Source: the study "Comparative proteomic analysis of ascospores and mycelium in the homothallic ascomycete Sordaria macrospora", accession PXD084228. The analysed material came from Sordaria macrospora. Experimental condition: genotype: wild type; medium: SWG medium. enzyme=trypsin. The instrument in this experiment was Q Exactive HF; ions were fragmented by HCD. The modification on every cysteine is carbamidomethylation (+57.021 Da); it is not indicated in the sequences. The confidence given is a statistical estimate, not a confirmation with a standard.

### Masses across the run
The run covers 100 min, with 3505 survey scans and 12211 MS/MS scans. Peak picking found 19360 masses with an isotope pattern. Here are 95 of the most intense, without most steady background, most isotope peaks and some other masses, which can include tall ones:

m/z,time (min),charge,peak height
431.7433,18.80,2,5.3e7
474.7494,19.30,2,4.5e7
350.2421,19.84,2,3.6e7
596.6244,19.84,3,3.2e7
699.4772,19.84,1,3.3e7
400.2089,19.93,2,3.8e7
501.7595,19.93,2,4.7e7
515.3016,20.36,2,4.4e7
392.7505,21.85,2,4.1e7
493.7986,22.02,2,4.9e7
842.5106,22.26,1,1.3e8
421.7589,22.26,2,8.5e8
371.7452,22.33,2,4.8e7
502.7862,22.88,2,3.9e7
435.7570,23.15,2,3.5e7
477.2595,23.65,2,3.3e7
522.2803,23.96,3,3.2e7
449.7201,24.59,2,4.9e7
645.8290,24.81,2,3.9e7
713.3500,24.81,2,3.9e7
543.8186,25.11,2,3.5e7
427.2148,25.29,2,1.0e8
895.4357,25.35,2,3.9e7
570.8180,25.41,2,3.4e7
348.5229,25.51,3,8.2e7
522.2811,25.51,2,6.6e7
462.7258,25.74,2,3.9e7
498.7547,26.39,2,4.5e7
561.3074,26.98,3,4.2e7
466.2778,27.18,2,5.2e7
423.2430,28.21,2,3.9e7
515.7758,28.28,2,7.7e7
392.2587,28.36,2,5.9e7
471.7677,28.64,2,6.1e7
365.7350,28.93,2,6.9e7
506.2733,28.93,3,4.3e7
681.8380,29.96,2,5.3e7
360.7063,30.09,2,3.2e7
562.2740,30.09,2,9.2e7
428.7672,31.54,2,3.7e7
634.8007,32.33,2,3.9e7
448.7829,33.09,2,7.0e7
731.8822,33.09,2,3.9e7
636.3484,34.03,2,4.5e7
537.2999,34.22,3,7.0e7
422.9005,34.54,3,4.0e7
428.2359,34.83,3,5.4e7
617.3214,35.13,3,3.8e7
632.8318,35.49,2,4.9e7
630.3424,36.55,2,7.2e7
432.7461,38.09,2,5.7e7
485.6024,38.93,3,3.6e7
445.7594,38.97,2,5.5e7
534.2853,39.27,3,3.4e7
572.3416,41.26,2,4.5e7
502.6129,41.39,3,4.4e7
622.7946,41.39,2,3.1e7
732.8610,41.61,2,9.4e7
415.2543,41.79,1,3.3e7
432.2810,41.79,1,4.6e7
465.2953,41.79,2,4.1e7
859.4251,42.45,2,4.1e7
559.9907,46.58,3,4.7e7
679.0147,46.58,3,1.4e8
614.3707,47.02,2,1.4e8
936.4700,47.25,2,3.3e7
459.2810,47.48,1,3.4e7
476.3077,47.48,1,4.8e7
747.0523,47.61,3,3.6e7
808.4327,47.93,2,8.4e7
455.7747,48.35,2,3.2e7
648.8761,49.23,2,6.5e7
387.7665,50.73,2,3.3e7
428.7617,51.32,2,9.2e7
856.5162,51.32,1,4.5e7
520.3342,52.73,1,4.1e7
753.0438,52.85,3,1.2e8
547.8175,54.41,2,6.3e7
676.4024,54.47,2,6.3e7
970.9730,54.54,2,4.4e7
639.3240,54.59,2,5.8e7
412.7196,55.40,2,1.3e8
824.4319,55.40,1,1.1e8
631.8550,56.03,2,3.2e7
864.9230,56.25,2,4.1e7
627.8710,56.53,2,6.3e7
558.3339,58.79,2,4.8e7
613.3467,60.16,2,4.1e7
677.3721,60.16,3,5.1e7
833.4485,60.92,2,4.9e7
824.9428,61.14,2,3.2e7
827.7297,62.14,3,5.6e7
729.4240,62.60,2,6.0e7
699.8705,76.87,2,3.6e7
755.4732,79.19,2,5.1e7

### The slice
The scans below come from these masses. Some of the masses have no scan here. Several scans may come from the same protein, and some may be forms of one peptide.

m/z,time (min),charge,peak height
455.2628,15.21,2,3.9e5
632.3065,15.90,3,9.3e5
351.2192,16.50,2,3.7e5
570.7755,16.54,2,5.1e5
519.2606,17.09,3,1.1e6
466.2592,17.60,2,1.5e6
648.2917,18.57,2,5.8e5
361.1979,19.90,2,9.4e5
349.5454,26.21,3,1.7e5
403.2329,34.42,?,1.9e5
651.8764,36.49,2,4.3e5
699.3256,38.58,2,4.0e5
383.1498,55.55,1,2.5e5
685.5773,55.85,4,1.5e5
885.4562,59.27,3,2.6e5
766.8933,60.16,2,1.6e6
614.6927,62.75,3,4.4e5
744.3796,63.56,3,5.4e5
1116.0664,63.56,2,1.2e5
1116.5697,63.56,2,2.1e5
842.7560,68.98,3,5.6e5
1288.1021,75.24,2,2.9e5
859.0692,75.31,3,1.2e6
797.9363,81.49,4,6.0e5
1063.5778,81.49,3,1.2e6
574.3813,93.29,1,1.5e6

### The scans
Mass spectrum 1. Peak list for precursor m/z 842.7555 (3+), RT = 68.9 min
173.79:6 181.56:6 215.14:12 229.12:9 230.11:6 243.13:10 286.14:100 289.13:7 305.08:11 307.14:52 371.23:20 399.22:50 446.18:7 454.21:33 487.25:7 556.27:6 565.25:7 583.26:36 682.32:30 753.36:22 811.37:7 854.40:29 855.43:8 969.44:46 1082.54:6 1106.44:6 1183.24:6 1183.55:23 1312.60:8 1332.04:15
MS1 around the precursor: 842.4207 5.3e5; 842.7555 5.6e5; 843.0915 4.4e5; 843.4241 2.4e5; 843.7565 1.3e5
Peptide: GVEIISGLQTSQETLDTAVEFCK via the M+1 peak (95%)
From: 3-hydroxybutyryl-CoA dehydrogenase (SMACR_07053, A0A8S8ZZ37)
Annotated peaks: {"286.14": "b3", "307.14": "y2", "399.22": "b4", "969.44": "y8", "583.26": "y4", "454.21": "y3", "682.32": "y5", "854.40": "y7", "1183.55": "y10", "753.36": "y6", "215.14": "int TL", "243.13": "int EI", "229.12": "int VE", "1312.60": "y11", "289.13": "y2-H2O", "565.25": "y4-H2O", "230.11": "int QT"}

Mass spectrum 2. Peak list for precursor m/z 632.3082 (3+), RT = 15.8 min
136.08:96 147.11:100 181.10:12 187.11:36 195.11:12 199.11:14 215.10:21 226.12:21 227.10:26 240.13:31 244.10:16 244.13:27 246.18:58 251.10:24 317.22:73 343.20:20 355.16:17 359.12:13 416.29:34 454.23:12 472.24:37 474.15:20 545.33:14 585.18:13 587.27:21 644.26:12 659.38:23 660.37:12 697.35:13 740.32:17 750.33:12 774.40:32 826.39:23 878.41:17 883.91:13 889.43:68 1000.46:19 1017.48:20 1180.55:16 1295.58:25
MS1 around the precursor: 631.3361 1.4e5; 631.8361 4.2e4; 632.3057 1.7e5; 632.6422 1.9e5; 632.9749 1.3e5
Peptide: KDVEKDYQDDNEVAVK (99%)
From: NAD-dependent epimerase/dehydratase domain-containing protein (SMACR_08813, A0A8S8ZDX6)
Annotated peaks: {"147.11": "y1", "136.08": "imm. Y", "317.22": "y3", "889.43": "y8", "246.18": "y2", "472.24": "b4", "187.11": "int DV-CO", "416.29": "y4", "774.40": "y7", "244.13": "b2", "227.10": "b2-NH3", "1295.58": "y11", "659.38": "y6", "826.39": "y14(2+)", "215.10": "int DV", "226.12": "b2-H2O", "1017.48": "y9", "474.15": "int DDNE", "343.20": "b3", "1000.46": "y9-NH3", "740.32": "b12(2+)", "1180.55": "y10", "545.33": "y5", "359.12": "int QDD", "697.35": "b6-H2O", "883.91": "y15(2+)", "454.23": "b4-H2O"}

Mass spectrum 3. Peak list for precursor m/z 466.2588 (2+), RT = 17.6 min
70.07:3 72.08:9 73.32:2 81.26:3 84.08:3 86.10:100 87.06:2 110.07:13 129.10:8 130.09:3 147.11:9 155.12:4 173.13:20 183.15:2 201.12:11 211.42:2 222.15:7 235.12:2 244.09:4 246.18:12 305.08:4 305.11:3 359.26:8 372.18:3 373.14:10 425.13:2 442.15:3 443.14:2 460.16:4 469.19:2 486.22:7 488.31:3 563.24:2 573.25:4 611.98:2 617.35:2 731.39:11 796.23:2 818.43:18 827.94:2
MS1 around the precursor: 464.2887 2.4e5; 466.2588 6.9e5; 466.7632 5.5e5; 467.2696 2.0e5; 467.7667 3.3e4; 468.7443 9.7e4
Peptide: LSNEELVK (99%)
From: NAD-dependent epimerase/dehydratase domain-containing protein (SMACR_08813, A0A8S8ZDX6)
Annotated peaks: {"86.10": "imm. L/I", "173.13": "a2", "818.43": "y7", "246.18": "y2", "731.39": "y6", "201.12": "b2", "373.14": "int NEE", "147.11": "y1", "72.08": "imm. V", "359.26": "y3", "129.10": "y1-H2O", "486.22": "int NEEL", "573.25": "b5", "244.09": "int NE", "460.16": "int SNEE", "130.09": "y1-NH3", "372.18": "int EEL", "488.31": "y4", "84.08": "imm. K-NH3", "87.06": "imm. N", "617.35": "y5"}

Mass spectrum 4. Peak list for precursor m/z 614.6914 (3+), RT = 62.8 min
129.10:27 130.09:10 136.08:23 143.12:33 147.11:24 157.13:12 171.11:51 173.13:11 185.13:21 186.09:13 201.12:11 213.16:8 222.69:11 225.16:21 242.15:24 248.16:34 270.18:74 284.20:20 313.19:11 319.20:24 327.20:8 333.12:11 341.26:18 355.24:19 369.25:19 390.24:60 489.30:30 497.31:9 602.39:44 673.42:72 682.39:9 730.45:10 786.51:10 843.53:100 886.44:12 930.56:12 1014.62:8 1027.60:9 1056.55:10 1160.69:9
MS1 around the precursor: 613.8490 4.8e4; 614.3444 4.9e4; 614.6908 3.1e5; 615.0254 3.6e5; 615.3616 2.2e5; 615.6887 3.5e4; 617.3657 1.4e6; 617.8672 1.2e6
Peptide: LGVVGAGQM[+15.9949]GLGIALVAATK (99%)
From: 3-hydroxybutyryl-CoA dehydrogenase (SMACR_07053, A0A8S8ZZ37)
Annotated peaks: {"843.53": "y9", "270.18": "b3", "673.42": "y7", "390.24": "y4", "171.11": "b2", "602.39": "y6", "248.16": "y2", "143.12": "a2", "489.30": "y5", "129.10": "y1-H2O", "242.15": "int GIA", "147.11": "y1", "319.20": "y3", "185.13": "int IA", "284.20": "int LGI", "369.25": "b4", "355.24": "int LGIA", "341.26": "a4", "186.09": "int GQ", "157.13": "int IA-CO", "886.44": "b10", "313.19": "int GVVG", "333.12": "int GQM[+15.9949]", "130.09": "y1-NH3", "1056.55": "b12", "786.51": "y8", "682.39": "b8", "497.31": "b6", "1160.69": "y12", "327.20": "int VVGA", "213.16": "int LV"}

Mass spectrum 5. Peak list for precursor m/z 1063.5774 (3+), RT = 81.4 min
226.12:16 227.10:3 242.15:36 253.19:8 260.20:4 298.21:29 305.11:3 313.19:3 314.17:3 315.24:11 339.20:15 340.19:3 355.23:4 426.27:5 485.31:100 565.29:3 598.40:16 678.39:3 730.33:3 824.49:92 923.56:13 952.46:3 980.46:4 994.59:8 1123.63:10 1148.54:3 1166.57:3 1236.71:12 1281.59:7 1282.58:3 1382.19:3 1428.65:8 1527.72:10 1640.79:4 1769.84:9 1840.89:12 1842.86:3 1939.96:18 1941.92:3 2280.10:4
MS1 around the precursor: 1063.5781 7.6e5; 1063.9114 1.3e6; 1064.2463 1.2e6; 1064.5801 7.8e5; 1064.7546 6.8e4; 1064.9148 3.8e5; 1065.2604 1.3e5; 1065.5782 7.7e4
Peptide: ALLQPTTSLDDLHSVDFVIEAVPEIPQLK (90%)
From: 3-hydroxybutyryl-CoA dehydrogenase (SMACR_07053, A0A8S8ZZ37)
Annotated peaks: {"485.31": "y4", "824.49": "y7", "242.15": "int LQ", "298.21": "b3", "598.40": "y5", "226.12": "int QP", "339.20": "int LQP", "923.56": "y8", "1236.71": "y11", "1123.63": "y10", "994.59": "y9", "426.27": "b4", "260.20": "y2", "355.23": "int LLQ", "678.39": "int PEIPQL", "227.10": "int PE", "314.17": "int IEA", "340.19": "int PEI"}

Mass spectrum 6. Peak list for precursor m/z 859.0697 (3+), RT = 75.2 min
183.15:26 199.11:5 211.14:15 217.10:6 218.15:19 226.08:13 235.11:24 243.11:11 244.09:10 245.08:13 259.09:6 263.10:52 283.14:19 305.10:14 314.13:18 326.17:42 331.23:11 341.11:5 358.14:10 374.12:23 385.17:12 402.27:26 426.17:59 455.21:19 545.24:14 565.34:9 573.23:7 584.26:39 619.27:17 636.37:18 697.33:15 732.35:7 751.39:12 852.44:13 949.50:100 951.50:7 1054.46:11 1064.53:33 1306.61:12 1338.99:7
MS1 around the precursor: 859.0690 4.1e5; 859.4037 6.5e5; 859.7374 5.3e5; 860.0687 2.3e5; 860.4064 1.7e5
Peptide: FDYFPIDEEINQDPTDAYALAK (99%)
From: NAD-dependent epimerase/dehydratase domain-containing protein (SMACR_08813, A0A8S8ZDX6)
Annotated peaks: {"949.50": "y9", "426.17": "b3", "263.10": "b2", "326.17": "int PID", "584.26": "int PIDEE", "1064.53": "y10", "183.15": "int PI-CO", "402.27": "y4", "235.11": "a2", "374.12": "int DEE", "455.21": "int PIDE", "218.15": "y2", "636.37": "y6", "314.13": "int DPT", "619.27": "int PTDAYA", "211.14": "int PI", "545.24": "a4", "852.44": "y8", "245.08": "int DE", "1306.61": "y12", "751.39": "y7", "385.17": "int PTDA", "243.11": "int NQ", "331.23": "y3", "358.14": "int NQD", "244.09": "int QD", "565.34": "y5", "573.23": "b4", "259.09": "int EE", "199.11": "int PT"}

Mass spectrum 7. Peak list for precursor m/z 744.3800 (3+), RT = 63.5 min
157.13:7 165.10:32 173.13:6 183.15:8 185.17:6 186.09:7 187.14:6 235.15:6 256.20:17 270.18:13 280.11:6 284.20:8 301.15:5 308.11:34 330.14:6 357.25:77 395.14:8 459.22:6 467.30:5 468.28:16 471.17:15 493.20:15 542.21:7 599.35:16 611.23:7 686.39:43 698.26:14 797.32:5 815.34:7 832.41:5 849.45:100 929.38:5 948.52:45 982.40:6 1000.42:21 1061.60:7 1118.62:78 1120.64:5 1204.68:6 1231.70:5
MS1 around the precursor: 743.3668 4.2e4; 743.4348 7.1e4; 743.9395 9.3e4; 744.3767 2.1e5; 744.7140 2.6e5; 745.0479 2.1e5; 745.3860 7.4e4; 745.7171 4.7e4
Peptide: FCYASSVNAIGLVYSNQPLK (99%)
From: NAD-dependent epimerase/dehydratase domain-containing protein (SMACR_08813, A0A8S8ZDX6)
Annotated peaks: {"849.45": "y7", "1118.62": "y10", "357.25": "y3", "948.52": "y8", "686.39": "y6", "308.11": "b2", "1000.42": "b9", "599.35": "y5", "468.28": "y4-NH3", "471.17": "b3", "493.20": "int YSNQ", "698.26": "b6-H2O", "270.18": "int GLV", "284.20": "int IGL", "395.14": "int CYA", "542.21": "b4", "186.09": "int NA", "815.34": "b7", "1061.60": "y9", "611.23": "b5-H2O", "280.11": "a2", "330.14": "int SNQ", "982.40": "b9-H2O", "467.30": "y4-H2O", "797.32": "b7-H2O", "929.38": "b8", "1231.70": "y11", "301.15": "int SVN"}

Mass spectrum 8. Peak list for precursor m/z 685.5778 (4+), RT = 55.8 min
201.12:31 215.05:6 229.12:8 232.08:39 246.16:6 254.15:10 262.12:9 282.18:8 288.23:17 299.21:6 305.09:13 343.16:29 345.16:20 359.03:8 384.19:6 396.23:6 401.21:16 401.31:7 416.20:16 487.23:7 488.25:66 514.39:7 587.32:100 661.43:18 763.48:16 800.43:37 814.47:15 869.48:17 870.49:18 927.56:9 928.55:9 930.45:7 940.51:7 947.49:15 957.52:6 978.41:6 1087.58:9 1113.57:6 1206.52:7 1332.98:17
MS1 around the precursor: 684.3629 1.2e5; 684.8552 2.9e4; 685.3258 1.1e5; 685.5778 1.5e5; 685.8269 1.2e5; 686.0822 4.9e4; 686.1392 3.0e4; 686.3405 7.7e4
Peptide: ACLAAVEN[+0.9840]SDKFEGAEVFNVVSPER (75%) / ACLAAVENSDKFEGAEVFNVVSPER via the M+1 peak (15%)
The extra dalton could be deamidation or an isotope peak.
From: NAD-dependent epimerase/dehydratase domain-containing protein (SMACR_08813, A0A8S8ZDX6)
Annotated peaks, assuming the first: {"587.32": "y5", "488.25": "y4", "232.08": "b2", "800.43": "y7", "201.12": "int VE-CO", "345.16": "b3", "416.20": "b4", "401.21": "y3", "947.49": "y8", "262.12": "int FN", "229.12": "int VE", "930.45": "y8-NH3", "487.23": "b5", "384.19": "y3-NH3"}

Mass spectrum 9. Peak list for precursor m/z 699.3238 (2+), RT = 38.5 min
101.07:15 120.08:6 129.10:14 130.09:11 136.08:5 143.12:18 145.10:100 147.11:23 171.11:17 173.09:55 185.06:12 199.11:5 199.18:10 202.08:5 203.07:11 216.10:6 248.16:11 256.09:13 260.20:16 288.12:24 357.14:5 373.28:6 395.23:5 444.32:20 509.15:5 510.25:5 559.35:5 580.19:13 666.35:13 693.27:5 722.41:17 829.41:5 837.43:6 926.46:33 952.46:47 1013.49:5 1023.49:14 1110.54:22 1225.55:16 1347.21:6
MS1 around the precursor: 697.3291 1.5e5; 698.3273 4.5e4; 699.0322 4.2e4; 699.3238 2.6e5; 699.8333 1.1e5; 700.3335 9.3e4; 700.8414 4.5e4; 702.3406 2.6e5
Peptide: TADSAN[+0.9840]DYDALLK (99%)
From: NAD-dependent epimerase/dehydratase domain-containing protein (SMACR_08813, A0A8S8ZDX6)
Annotated peaks: {"145.10": "a2", "173.09": "b2", "952.46": "y8", "288.12": "b3", "147.11": "y1", "1110.54": "y10", "444.32": "y4", "722.41": "y6", "1225.55": "y11", "260.20": "y2", "1023.49": "y9", "129.10": "y1-H2O", "185.06": "int DS-H2O", "130.09": "y1-NH3", "203.07": "int DS", "837.43": "y7", "373.28": "y3", "559.35": "y5", "136.08": "imm. Y", "509.15": "int N[+0.9840]DYD", "357.14": "b4-H2O"}

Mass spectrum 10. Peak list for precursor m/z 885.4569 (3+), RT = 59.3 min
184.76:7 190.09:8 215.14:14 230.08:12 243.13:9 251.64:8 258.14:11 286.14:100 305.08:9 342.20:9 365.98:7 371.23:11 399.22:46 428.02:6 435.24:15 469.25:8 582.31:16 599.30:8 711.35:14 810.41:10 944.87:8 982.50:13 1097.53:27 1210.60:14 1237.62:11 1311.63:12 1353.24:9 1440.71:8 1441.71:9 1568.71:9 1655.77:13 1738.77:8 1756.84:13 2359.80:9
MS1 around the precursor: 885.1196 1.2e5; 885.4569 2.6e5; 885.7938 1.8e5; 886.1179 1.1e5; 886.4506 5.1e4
Peptide: GVEIISGLQTSQETLDTAVEFCKK via the M+1 peak (98%)
From: 3-hydroxybutyryl-CoA dehydrogenase (SMACR_07053, A0A8S8ZZ37)
Annotated peaks: {"286.14": "b3", "399.22": "b4", "1097.53": "y9", "582.31": "y4", "435.24": "y3", "215.14": "int TL", "711.35": "y5", "1210.60": "y10", "982.50": "y8", "1756.84": "y15", "258.14": "a3", "371.23": "a4", "810.41": "y6", "1441.71": "y12 M+1", "342.20": "int VEI", "243.13": "int EI", "1440.71": "y12"}

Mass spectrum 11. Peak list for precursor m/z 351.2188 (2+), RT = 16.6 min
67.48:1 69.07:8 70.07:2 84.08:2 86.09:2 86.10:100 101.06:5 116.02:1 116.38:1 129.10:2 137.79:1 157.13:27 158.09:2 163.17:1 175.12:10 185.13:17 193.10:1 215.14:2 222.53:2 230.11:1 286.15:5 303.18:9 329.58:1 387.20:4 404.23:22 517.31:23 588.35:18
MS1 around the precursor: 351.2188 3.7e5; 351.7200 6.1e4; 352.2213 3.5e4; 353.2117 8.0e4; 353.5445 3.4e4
Peptide: IAITGAR (99%)
From: NAD-dependent epimerase/dehydratase domain-containing protein (SMACR_08813, A0A8S8ZDX6)
Annotated peaks: {"86.10": "imm. L/I", "157.13": "a2", "517.31": "y5", "404.23": "y4", "588.35": "y6", "185.13": "b2", "175.12": "y1", "303.18": "y3", "286.15": "y3-NH3", "387.20": "y4-NH3", "158.09": "y1-NH3", "215.14": "int IT", "230.11": "int TGA"}

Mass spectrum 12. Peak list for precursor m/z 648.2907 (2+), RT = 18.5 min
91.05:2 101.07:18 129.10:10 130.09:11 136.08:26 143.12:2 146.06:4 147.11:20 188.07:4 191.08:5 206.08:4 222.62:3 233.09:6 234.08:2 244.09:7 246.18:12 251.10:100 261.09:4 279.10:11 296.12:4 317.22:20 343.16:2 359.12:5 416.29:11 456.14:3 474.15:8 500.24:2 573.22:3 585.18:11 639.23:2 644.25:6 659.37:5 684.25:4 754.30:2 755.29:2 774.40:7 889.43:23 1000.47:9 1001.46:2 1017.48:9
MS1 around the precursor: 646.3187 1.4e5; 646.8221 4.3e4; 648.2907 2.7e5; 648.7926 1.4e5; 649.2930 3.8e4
Against scan 2, the neutral mass is about 599.34 Da lighter. Recurring here: scan 2's y1, y2, y3, y4, y6, y7, y8 and y9.
Peptide: DYQDDNEVAVK (99%)
From: NAD-dependent epimerase/dehydratase domain-containing protein (SMACR_08813, A0A8S8ZDX6)
Annotated peaks: {"251.10": "a2", "136.08": "imm. Y", "889.43": "y8", "147.11": "y1", "317.22": "y3", "101.07": "imm. Q", "246.18": "y2", "130.09": "y1-NH3", "416.29": "y4", "279.10": "b2", "129.10": "y1-H2O", "1017.48": "y9", "1000.47": "y9-NH3", "474.15": "int DDNE", "774.40": "y7", "244.09": "int QD", "659.37": "y6", "359.12": "int QDD", "261.09": "b2-H2O", "500.24": "y9-H2O(2+)"}

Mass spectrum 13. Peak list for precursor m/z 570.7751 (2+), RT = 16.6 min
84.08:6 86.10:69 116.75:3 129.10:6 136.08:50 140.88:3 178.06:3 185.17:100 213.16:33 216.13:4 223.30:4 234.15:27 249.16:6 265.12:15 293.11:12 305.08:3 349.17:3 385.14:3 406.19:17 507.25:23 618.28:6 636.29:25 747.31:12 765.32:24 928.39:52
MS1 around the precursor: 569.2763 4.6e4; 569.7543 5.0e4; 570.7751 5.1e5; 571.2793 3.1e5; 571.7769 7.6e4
Peptide: VLYEETGDSK (99%)
From: 3-hydroxybutyryl-CoA dehydrogenase (SMACR_07053, A0A8S8ZZ37)
Annotated peaks: {"185.17": "a2", "86.10": "imm. L/I", "928.39": "y8", "136.08": "imm. Y", "213.16": "b2", "234.15": "y2", "636.29": "y6", "765.32": "y7", "507.25": "y5", "406.19": "y4", "265.12": "int YE-CO", "747.31": "y7-H2O", "293.11": "int YE", "84.08": "imm. K-NH3", "618.28": "y6-H2O", "129.10": "y1-H2O", "216.13": "y2-H2O", "349.17": "y3"}

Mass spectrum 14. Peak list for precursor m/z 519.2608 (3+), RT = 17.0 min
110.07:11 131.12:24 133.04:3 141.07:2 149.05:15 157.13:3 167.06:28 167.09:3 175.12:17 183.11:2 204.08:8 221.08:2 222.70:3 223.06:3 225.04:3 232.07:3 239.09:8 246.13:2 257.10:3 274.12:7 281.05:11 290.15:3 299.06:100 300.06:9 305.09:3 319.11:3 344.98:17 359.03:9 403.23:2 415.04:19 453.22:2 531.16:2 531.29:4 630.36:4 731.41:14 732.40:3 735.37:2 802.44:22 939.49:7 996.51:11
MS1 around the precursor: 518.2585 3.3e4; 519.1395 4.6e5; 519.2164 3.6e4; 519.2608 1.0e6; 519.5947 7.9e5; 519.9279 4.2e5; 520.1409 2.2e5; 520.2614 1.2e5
Peptide: LCASQGHATVQIDR (99%)
From: NAD-dependent epimerase/dehydratase domain-containing protein (SMACR_08813, A0A8S8ZDX6)
Annotated peaks: {"802.44": "y7", "175.12": "y1", "731.41": "y6", "110.07": "imm. H", "996.51": "y9", "939.49": "y8", "274.12": "b2", "531.29": "y4", "630.36": "y5", "290.15": "y2", "319.11": "int CAS", "133.04": "imm. C(cam)", "403.23": "y3", "246.13": "a2"}

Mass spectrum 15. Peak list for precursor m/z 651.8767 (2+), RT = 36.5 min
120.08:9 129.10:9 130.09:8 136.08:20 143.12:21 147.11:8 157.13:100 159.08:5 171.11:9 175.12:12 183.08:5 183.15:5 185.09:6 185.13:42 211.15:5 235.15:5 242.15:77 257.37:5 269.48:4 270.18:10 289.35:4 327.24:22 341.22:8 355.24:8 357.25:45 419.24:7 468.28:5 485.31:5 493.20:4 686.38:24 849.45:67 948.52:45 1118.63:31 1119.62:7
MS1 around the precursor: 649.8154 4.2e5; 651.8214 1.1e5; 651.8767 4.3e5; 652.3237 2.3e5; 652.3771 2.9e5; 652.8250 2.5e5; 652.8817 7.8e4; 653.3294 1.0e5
Compared with scan 7, the neutral mass is about 928.38 Da lighter. Shared peaks include scan 7's y3, y6, y7, y8 and y10.
Peptide: AIGLVYSNQPLK (99%)
From: NAD-dependent epimerase/dehydratase domain-containing protein (SMACR_08813, A0A8S8ZDX6)
Annotated peaks: {"157.13": "a2", "242.15": "b3", "849.45": "y7", "357.25": "y3", "948.52": "y8", "185.13": "b2", "1118.63": "y10", "686.38": "y6", "327.24": "a4", "143.12": "int IG-CO", "136.08": "imm. Y", "270.18": "int GLV", "171.11": "int IG", "129.10": "y1-H2O", "355.24": "b4", "147.11": "y1", "130.09": "y1-NH3", "211.15": "int PL", "183.15": "int PL-CO", "468.28": "y4-NH3", "485.31": "y4", "493.20": "int YSNQ"}

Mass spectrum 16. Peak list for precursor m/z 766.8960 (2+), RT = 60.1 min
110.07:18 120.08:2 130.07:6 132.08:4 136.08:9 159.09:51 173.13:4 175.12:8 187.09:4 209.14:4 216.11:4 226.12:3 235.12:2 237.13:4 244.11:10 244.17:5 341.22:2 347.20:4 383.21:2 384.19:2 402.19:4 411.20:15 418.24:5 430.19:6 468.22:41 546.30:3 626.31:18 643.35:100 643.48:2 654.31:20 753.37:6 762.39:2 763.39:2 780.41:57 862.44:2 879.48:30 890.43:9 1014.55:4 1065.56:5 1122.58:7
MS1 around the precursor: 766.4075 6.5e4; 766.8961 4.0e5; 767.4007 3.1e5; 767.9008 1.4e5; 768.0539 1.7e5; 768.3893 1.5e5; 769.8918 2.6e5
Peptide: [-17.0265]-QLWGWVHPQATAR (99%)
From: NAD-dependent epimerase/dehydratase domain-containing protein (SMACR_08813, A0A8S8ZDX6)
Annotated peaks: {"643.35": "y6", "780.41": "y7", "159.09": "imm. W", "468.22": "b4", "879.48": "y8", "654.31": "b5", "110.07": "imm. H", "626.31": "a5", "411.20": "b3", "244.11": "int WG", "890.43": "b7", "175.12": "y1", "1122.58": "y10", "430.19": "int WGW", "753.37": "b6", "418.24": "y4", "1065.56": "y9", "237.13": "int VH", "347.20": "y3", "209.14": "int VH-CO", "216.11": "int WG-CO", "226.12": "int PQ", "546.30": "y5", "862.44": "a7", "383.21": "a3", "763.39": "y7-NH3", "235.12": "int HP"}

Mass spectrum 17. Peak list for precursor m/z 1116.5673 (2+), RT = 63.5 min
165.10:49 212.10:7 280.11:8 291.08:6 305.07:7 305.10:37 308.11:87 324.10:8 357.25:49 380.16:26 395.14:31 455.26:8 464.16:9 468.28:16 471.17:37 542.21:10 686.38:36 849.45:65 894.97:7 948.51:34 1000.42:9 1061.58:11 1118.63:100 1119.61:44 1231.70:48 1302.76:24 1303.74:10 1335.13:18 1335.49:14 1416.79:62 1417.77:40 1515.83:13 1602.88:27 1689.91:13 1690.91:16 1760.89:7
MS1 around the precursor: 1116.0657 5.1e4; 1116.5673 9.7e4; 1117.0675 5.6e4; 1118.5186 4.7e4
Peptide: FCYASSVNAIGLVYSNQPLK via the M+1 peak (99%)
From: NAD-dependent epimerase/dehydratase domain-containing protein (SMACR_08813, A0A8S8ZDX6)
Annotated peaks: {"1118.63": "y10", "308.11": "b2", "849.45": "y7", "1416.79": "y13", "357.25": "y3", "1231.70": "y11", "471.17": "b3", "686.38": "y6", "948.51": "y8", "395.14": "int CYA", "1602.88": "y15", "1302.76": "y12", "468.28": "y4-NH3", "1690.91": "y16 M+1", "1689.91": "y16", "542.21": "b4", "1000.42": "b9", "280.11": "a2", "324.10": "int CY"}

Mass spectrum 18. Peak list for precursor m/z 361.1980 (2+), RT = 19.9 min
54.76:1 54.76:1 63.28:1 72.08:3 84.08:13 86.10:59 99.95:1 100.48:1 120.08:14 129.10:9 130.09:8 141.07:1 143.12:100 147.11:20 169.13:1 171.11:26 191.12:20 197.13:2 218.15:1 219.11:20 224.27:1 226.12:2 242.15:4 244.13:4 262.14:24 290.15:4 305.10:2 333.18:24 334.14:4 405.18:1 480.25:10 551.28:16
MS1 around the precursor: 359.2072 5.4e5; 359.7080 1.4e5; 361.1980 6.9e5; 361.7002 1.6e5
Peptide: GLAFADK (99%)
From: 3-hydroxybutyryl-CoA dehydrogenase (SMACR_07053, A0A8S8ZZ37)
Annotated peaks: {"143.12": "a2", "86.10": "imm. L/I", "171.11": "b2", "262.14": "y2", "333.18": "y3", "191.12": "int AF-CO", "147.11": "y1", "219.11": "int AF", "551.28": "y5", "120.08": "imm. F", "84.08": "imm. K-NH3", "480.25": "y4", "129.10": "y1-H2O", "130.09": "y1-NH3", "290.15": "int AFA", "244.13": "y2-H2O", "242.15": "b3", "334.14": "int FAD", "405.18": "int AFAD"}

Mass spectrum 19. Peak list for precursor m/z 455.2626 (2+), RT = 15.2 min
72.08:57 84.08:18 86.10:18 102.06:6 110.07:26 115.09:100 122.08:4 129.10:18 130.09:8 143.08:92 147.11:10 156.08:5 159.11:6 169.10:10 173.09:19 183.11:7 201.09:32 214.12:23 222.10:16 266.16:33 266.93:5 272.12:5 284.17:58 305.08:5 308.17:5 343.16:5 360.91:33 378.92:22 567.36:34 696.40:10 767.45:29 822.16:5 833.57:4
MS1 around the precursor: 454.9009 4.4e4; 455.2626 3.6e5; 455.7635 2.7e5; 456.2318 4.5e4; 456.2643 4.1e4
Peptide: AAAELGIHK (99%)
From: NAD-dependent epimerase/dehydratase domain-containing protein (SMACR_08813, A0A8S8ZDX6)
Annotated peaks: {"115.09": "a2", "143.08": "b2", "284.17": "y2", "567.36": "y5", "266.16": "y2-H2O", "201.09": "int AE", "767.45": "y7", "110.07": "imm. H", "214.12": "b3", "173.09": "int AE-CO", "129.10": "y1-H2O", "84.08": "imm. K-NH3", "86.10": "imm. L/I", "147.11": "y1", "696.40": "y6", "130.09": "y1-NH3", "102.06": "imm. E", "272.12": "int AAE", "308.17": "int GIH", "343.16": "b4"}

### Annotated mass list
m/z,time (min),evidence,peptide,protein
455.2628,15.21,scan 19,AAAELGIHK,NAD-dependent epimerase/dehydratase domain-containing protein (A0A8S8ZDX6)
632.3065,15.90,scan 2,KDVEKDYQDDNEVAVK,NAD-dependent epimerase/dehydratase domain-containing protein (A0A8S8ZDX6)
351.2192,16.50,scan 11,IAITGAR,NAD-dependent epimerase/dehydratase domain-containing protein (A0A8S8ZDX6)
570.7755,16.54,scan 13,VLYEETGDSK,3-hydroxybutyryl-CoA dehydrogenase (A0A8S8ZZ37)
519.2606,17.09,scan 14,LCASQGHATVQIDR,NAD-dependent epimerase/dehydratase domain-containing protein (A0A8S8ZDX6)
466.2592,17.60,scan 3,LSNEELVK,NAD-dependent epimerase/dehydratase domain-containing protein (A0A8S8ZDX6)
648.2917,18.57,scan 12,DYQDDNEVAVK,NAD-dependent epimerase/dehydratase domain-containing protein (A0A8S8ZDX6)
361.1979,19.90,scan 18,GLAFADK,3-hydroxybutyryl-CoA dehydrogenase (A0A8S8ZZ37)
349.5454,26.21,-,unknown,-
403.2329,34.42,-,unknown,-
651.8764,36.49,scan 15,AIGLVYSNQPLK,NAD-dependent epimerase/dehydratase domain-containing protein (A0A8S8ZDX6)
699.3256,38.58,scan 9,TADSAN[+0.9840]DYDALLK,NAD-dependent epimerase/dehydratase domain-containing protein (A0A8S8ZDX6)
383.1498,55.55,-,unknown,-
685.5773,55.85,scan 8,ACLAAVEN[+0.9840]SDKFEGAEVFNVVSPER (uncertain),NAD-dependent epimerase/dehydratase domain-containing protein (A0A8S8ZDX6)
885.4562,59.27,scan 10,GVEIISGLQTSQETLDTAVEFCKK via the M+1 peak,3-hydroxybutyryl-CoA dehydrogenase (A0A8S8ZZ37)
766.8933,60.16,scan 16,[-17.0265]-QLWGWVHPQATAR,NAD-dependent epimerase/dehydratase domain-containing protein (A0A8S8ZDX6)
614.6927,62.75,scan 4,LGVVGAGQM[+15.9949]GLGIALVAATK,3-hydroxybutyryl-CoA dehydrogenase (A0A8S8ZZ37)
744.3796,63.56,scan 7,FCYASSVNAIGLVYSNQPLK,NAD-dependent epimerase/dehydratase domain-containing protein (A0A8S8ZDX6)
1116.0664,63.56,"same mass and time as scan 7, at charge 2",FCYASSVNAIGLVYSNQPLK,NAD-dependent epimerase/dehydratase domain-containing protein (A0A8S8ZDX6)
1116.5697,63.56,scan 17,FCYASSVNAIGLVYSNQPLK via the M+1 peak,NAD-dependent epimerase/dehydratase domain-containing protein (A0A8S8ZDX6)
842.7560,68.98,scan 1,GVEIISGLQTSQETLDTAVEFCK via the M+1 peak,3-hydroxybutyryl-CoA dehydrogenase (A0A8S8ZZ37)
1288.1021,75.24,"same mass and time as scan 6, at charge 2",FDYFPIDEEINQDPTDAYALAK,NAD-dependent epimerase/dehydratase domain-containing protein (A0A8S8ZDX6)
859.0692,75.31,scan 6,FDYFPIDEEINQDPTDAYALAK,NAD-dependent epimerase/dehydratase domain-containing protein (A0A8S8ZDX6)
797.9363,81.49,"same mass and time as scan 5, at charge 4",ALLQPTTSLDDLHSVDFVIEAVPEIPQLK,3-hydroxybutyryl-CoA dehydrogenase (A0A8S8ZZ37)
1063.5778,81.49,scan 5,ALLQPTTSLDDLHSVDFVIEAVPEIPQLK,3-hydroxybutyryl-CoA dehydrogenase (A0A8S8ZZ37)
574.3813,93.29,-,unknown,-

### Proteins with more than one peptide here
- Scans 1, 4, 5, 10, 13 and 18: 6 peptides of 3-hydroxybutyryl-CoA dehydrogenase (SMACR_07053, A0A8S8ZZ37). These scans cover residues 31-50, 68-74, 95-123, 183-206 and 279-288 of its 316 residues.
- Scans 2, 3, 6, 7, 8, 9, 11, 12, 14, 15, 16, 17 and 19: 12 peptides of NAD-dependent epimerase/dehydratase domain-containing protein (SMACR_08813, A0A8S8ZDX6). These scans cover residues 3-9, 19-32, 48-60, 99-149, 180-233 and 242-249 of its 285 residues.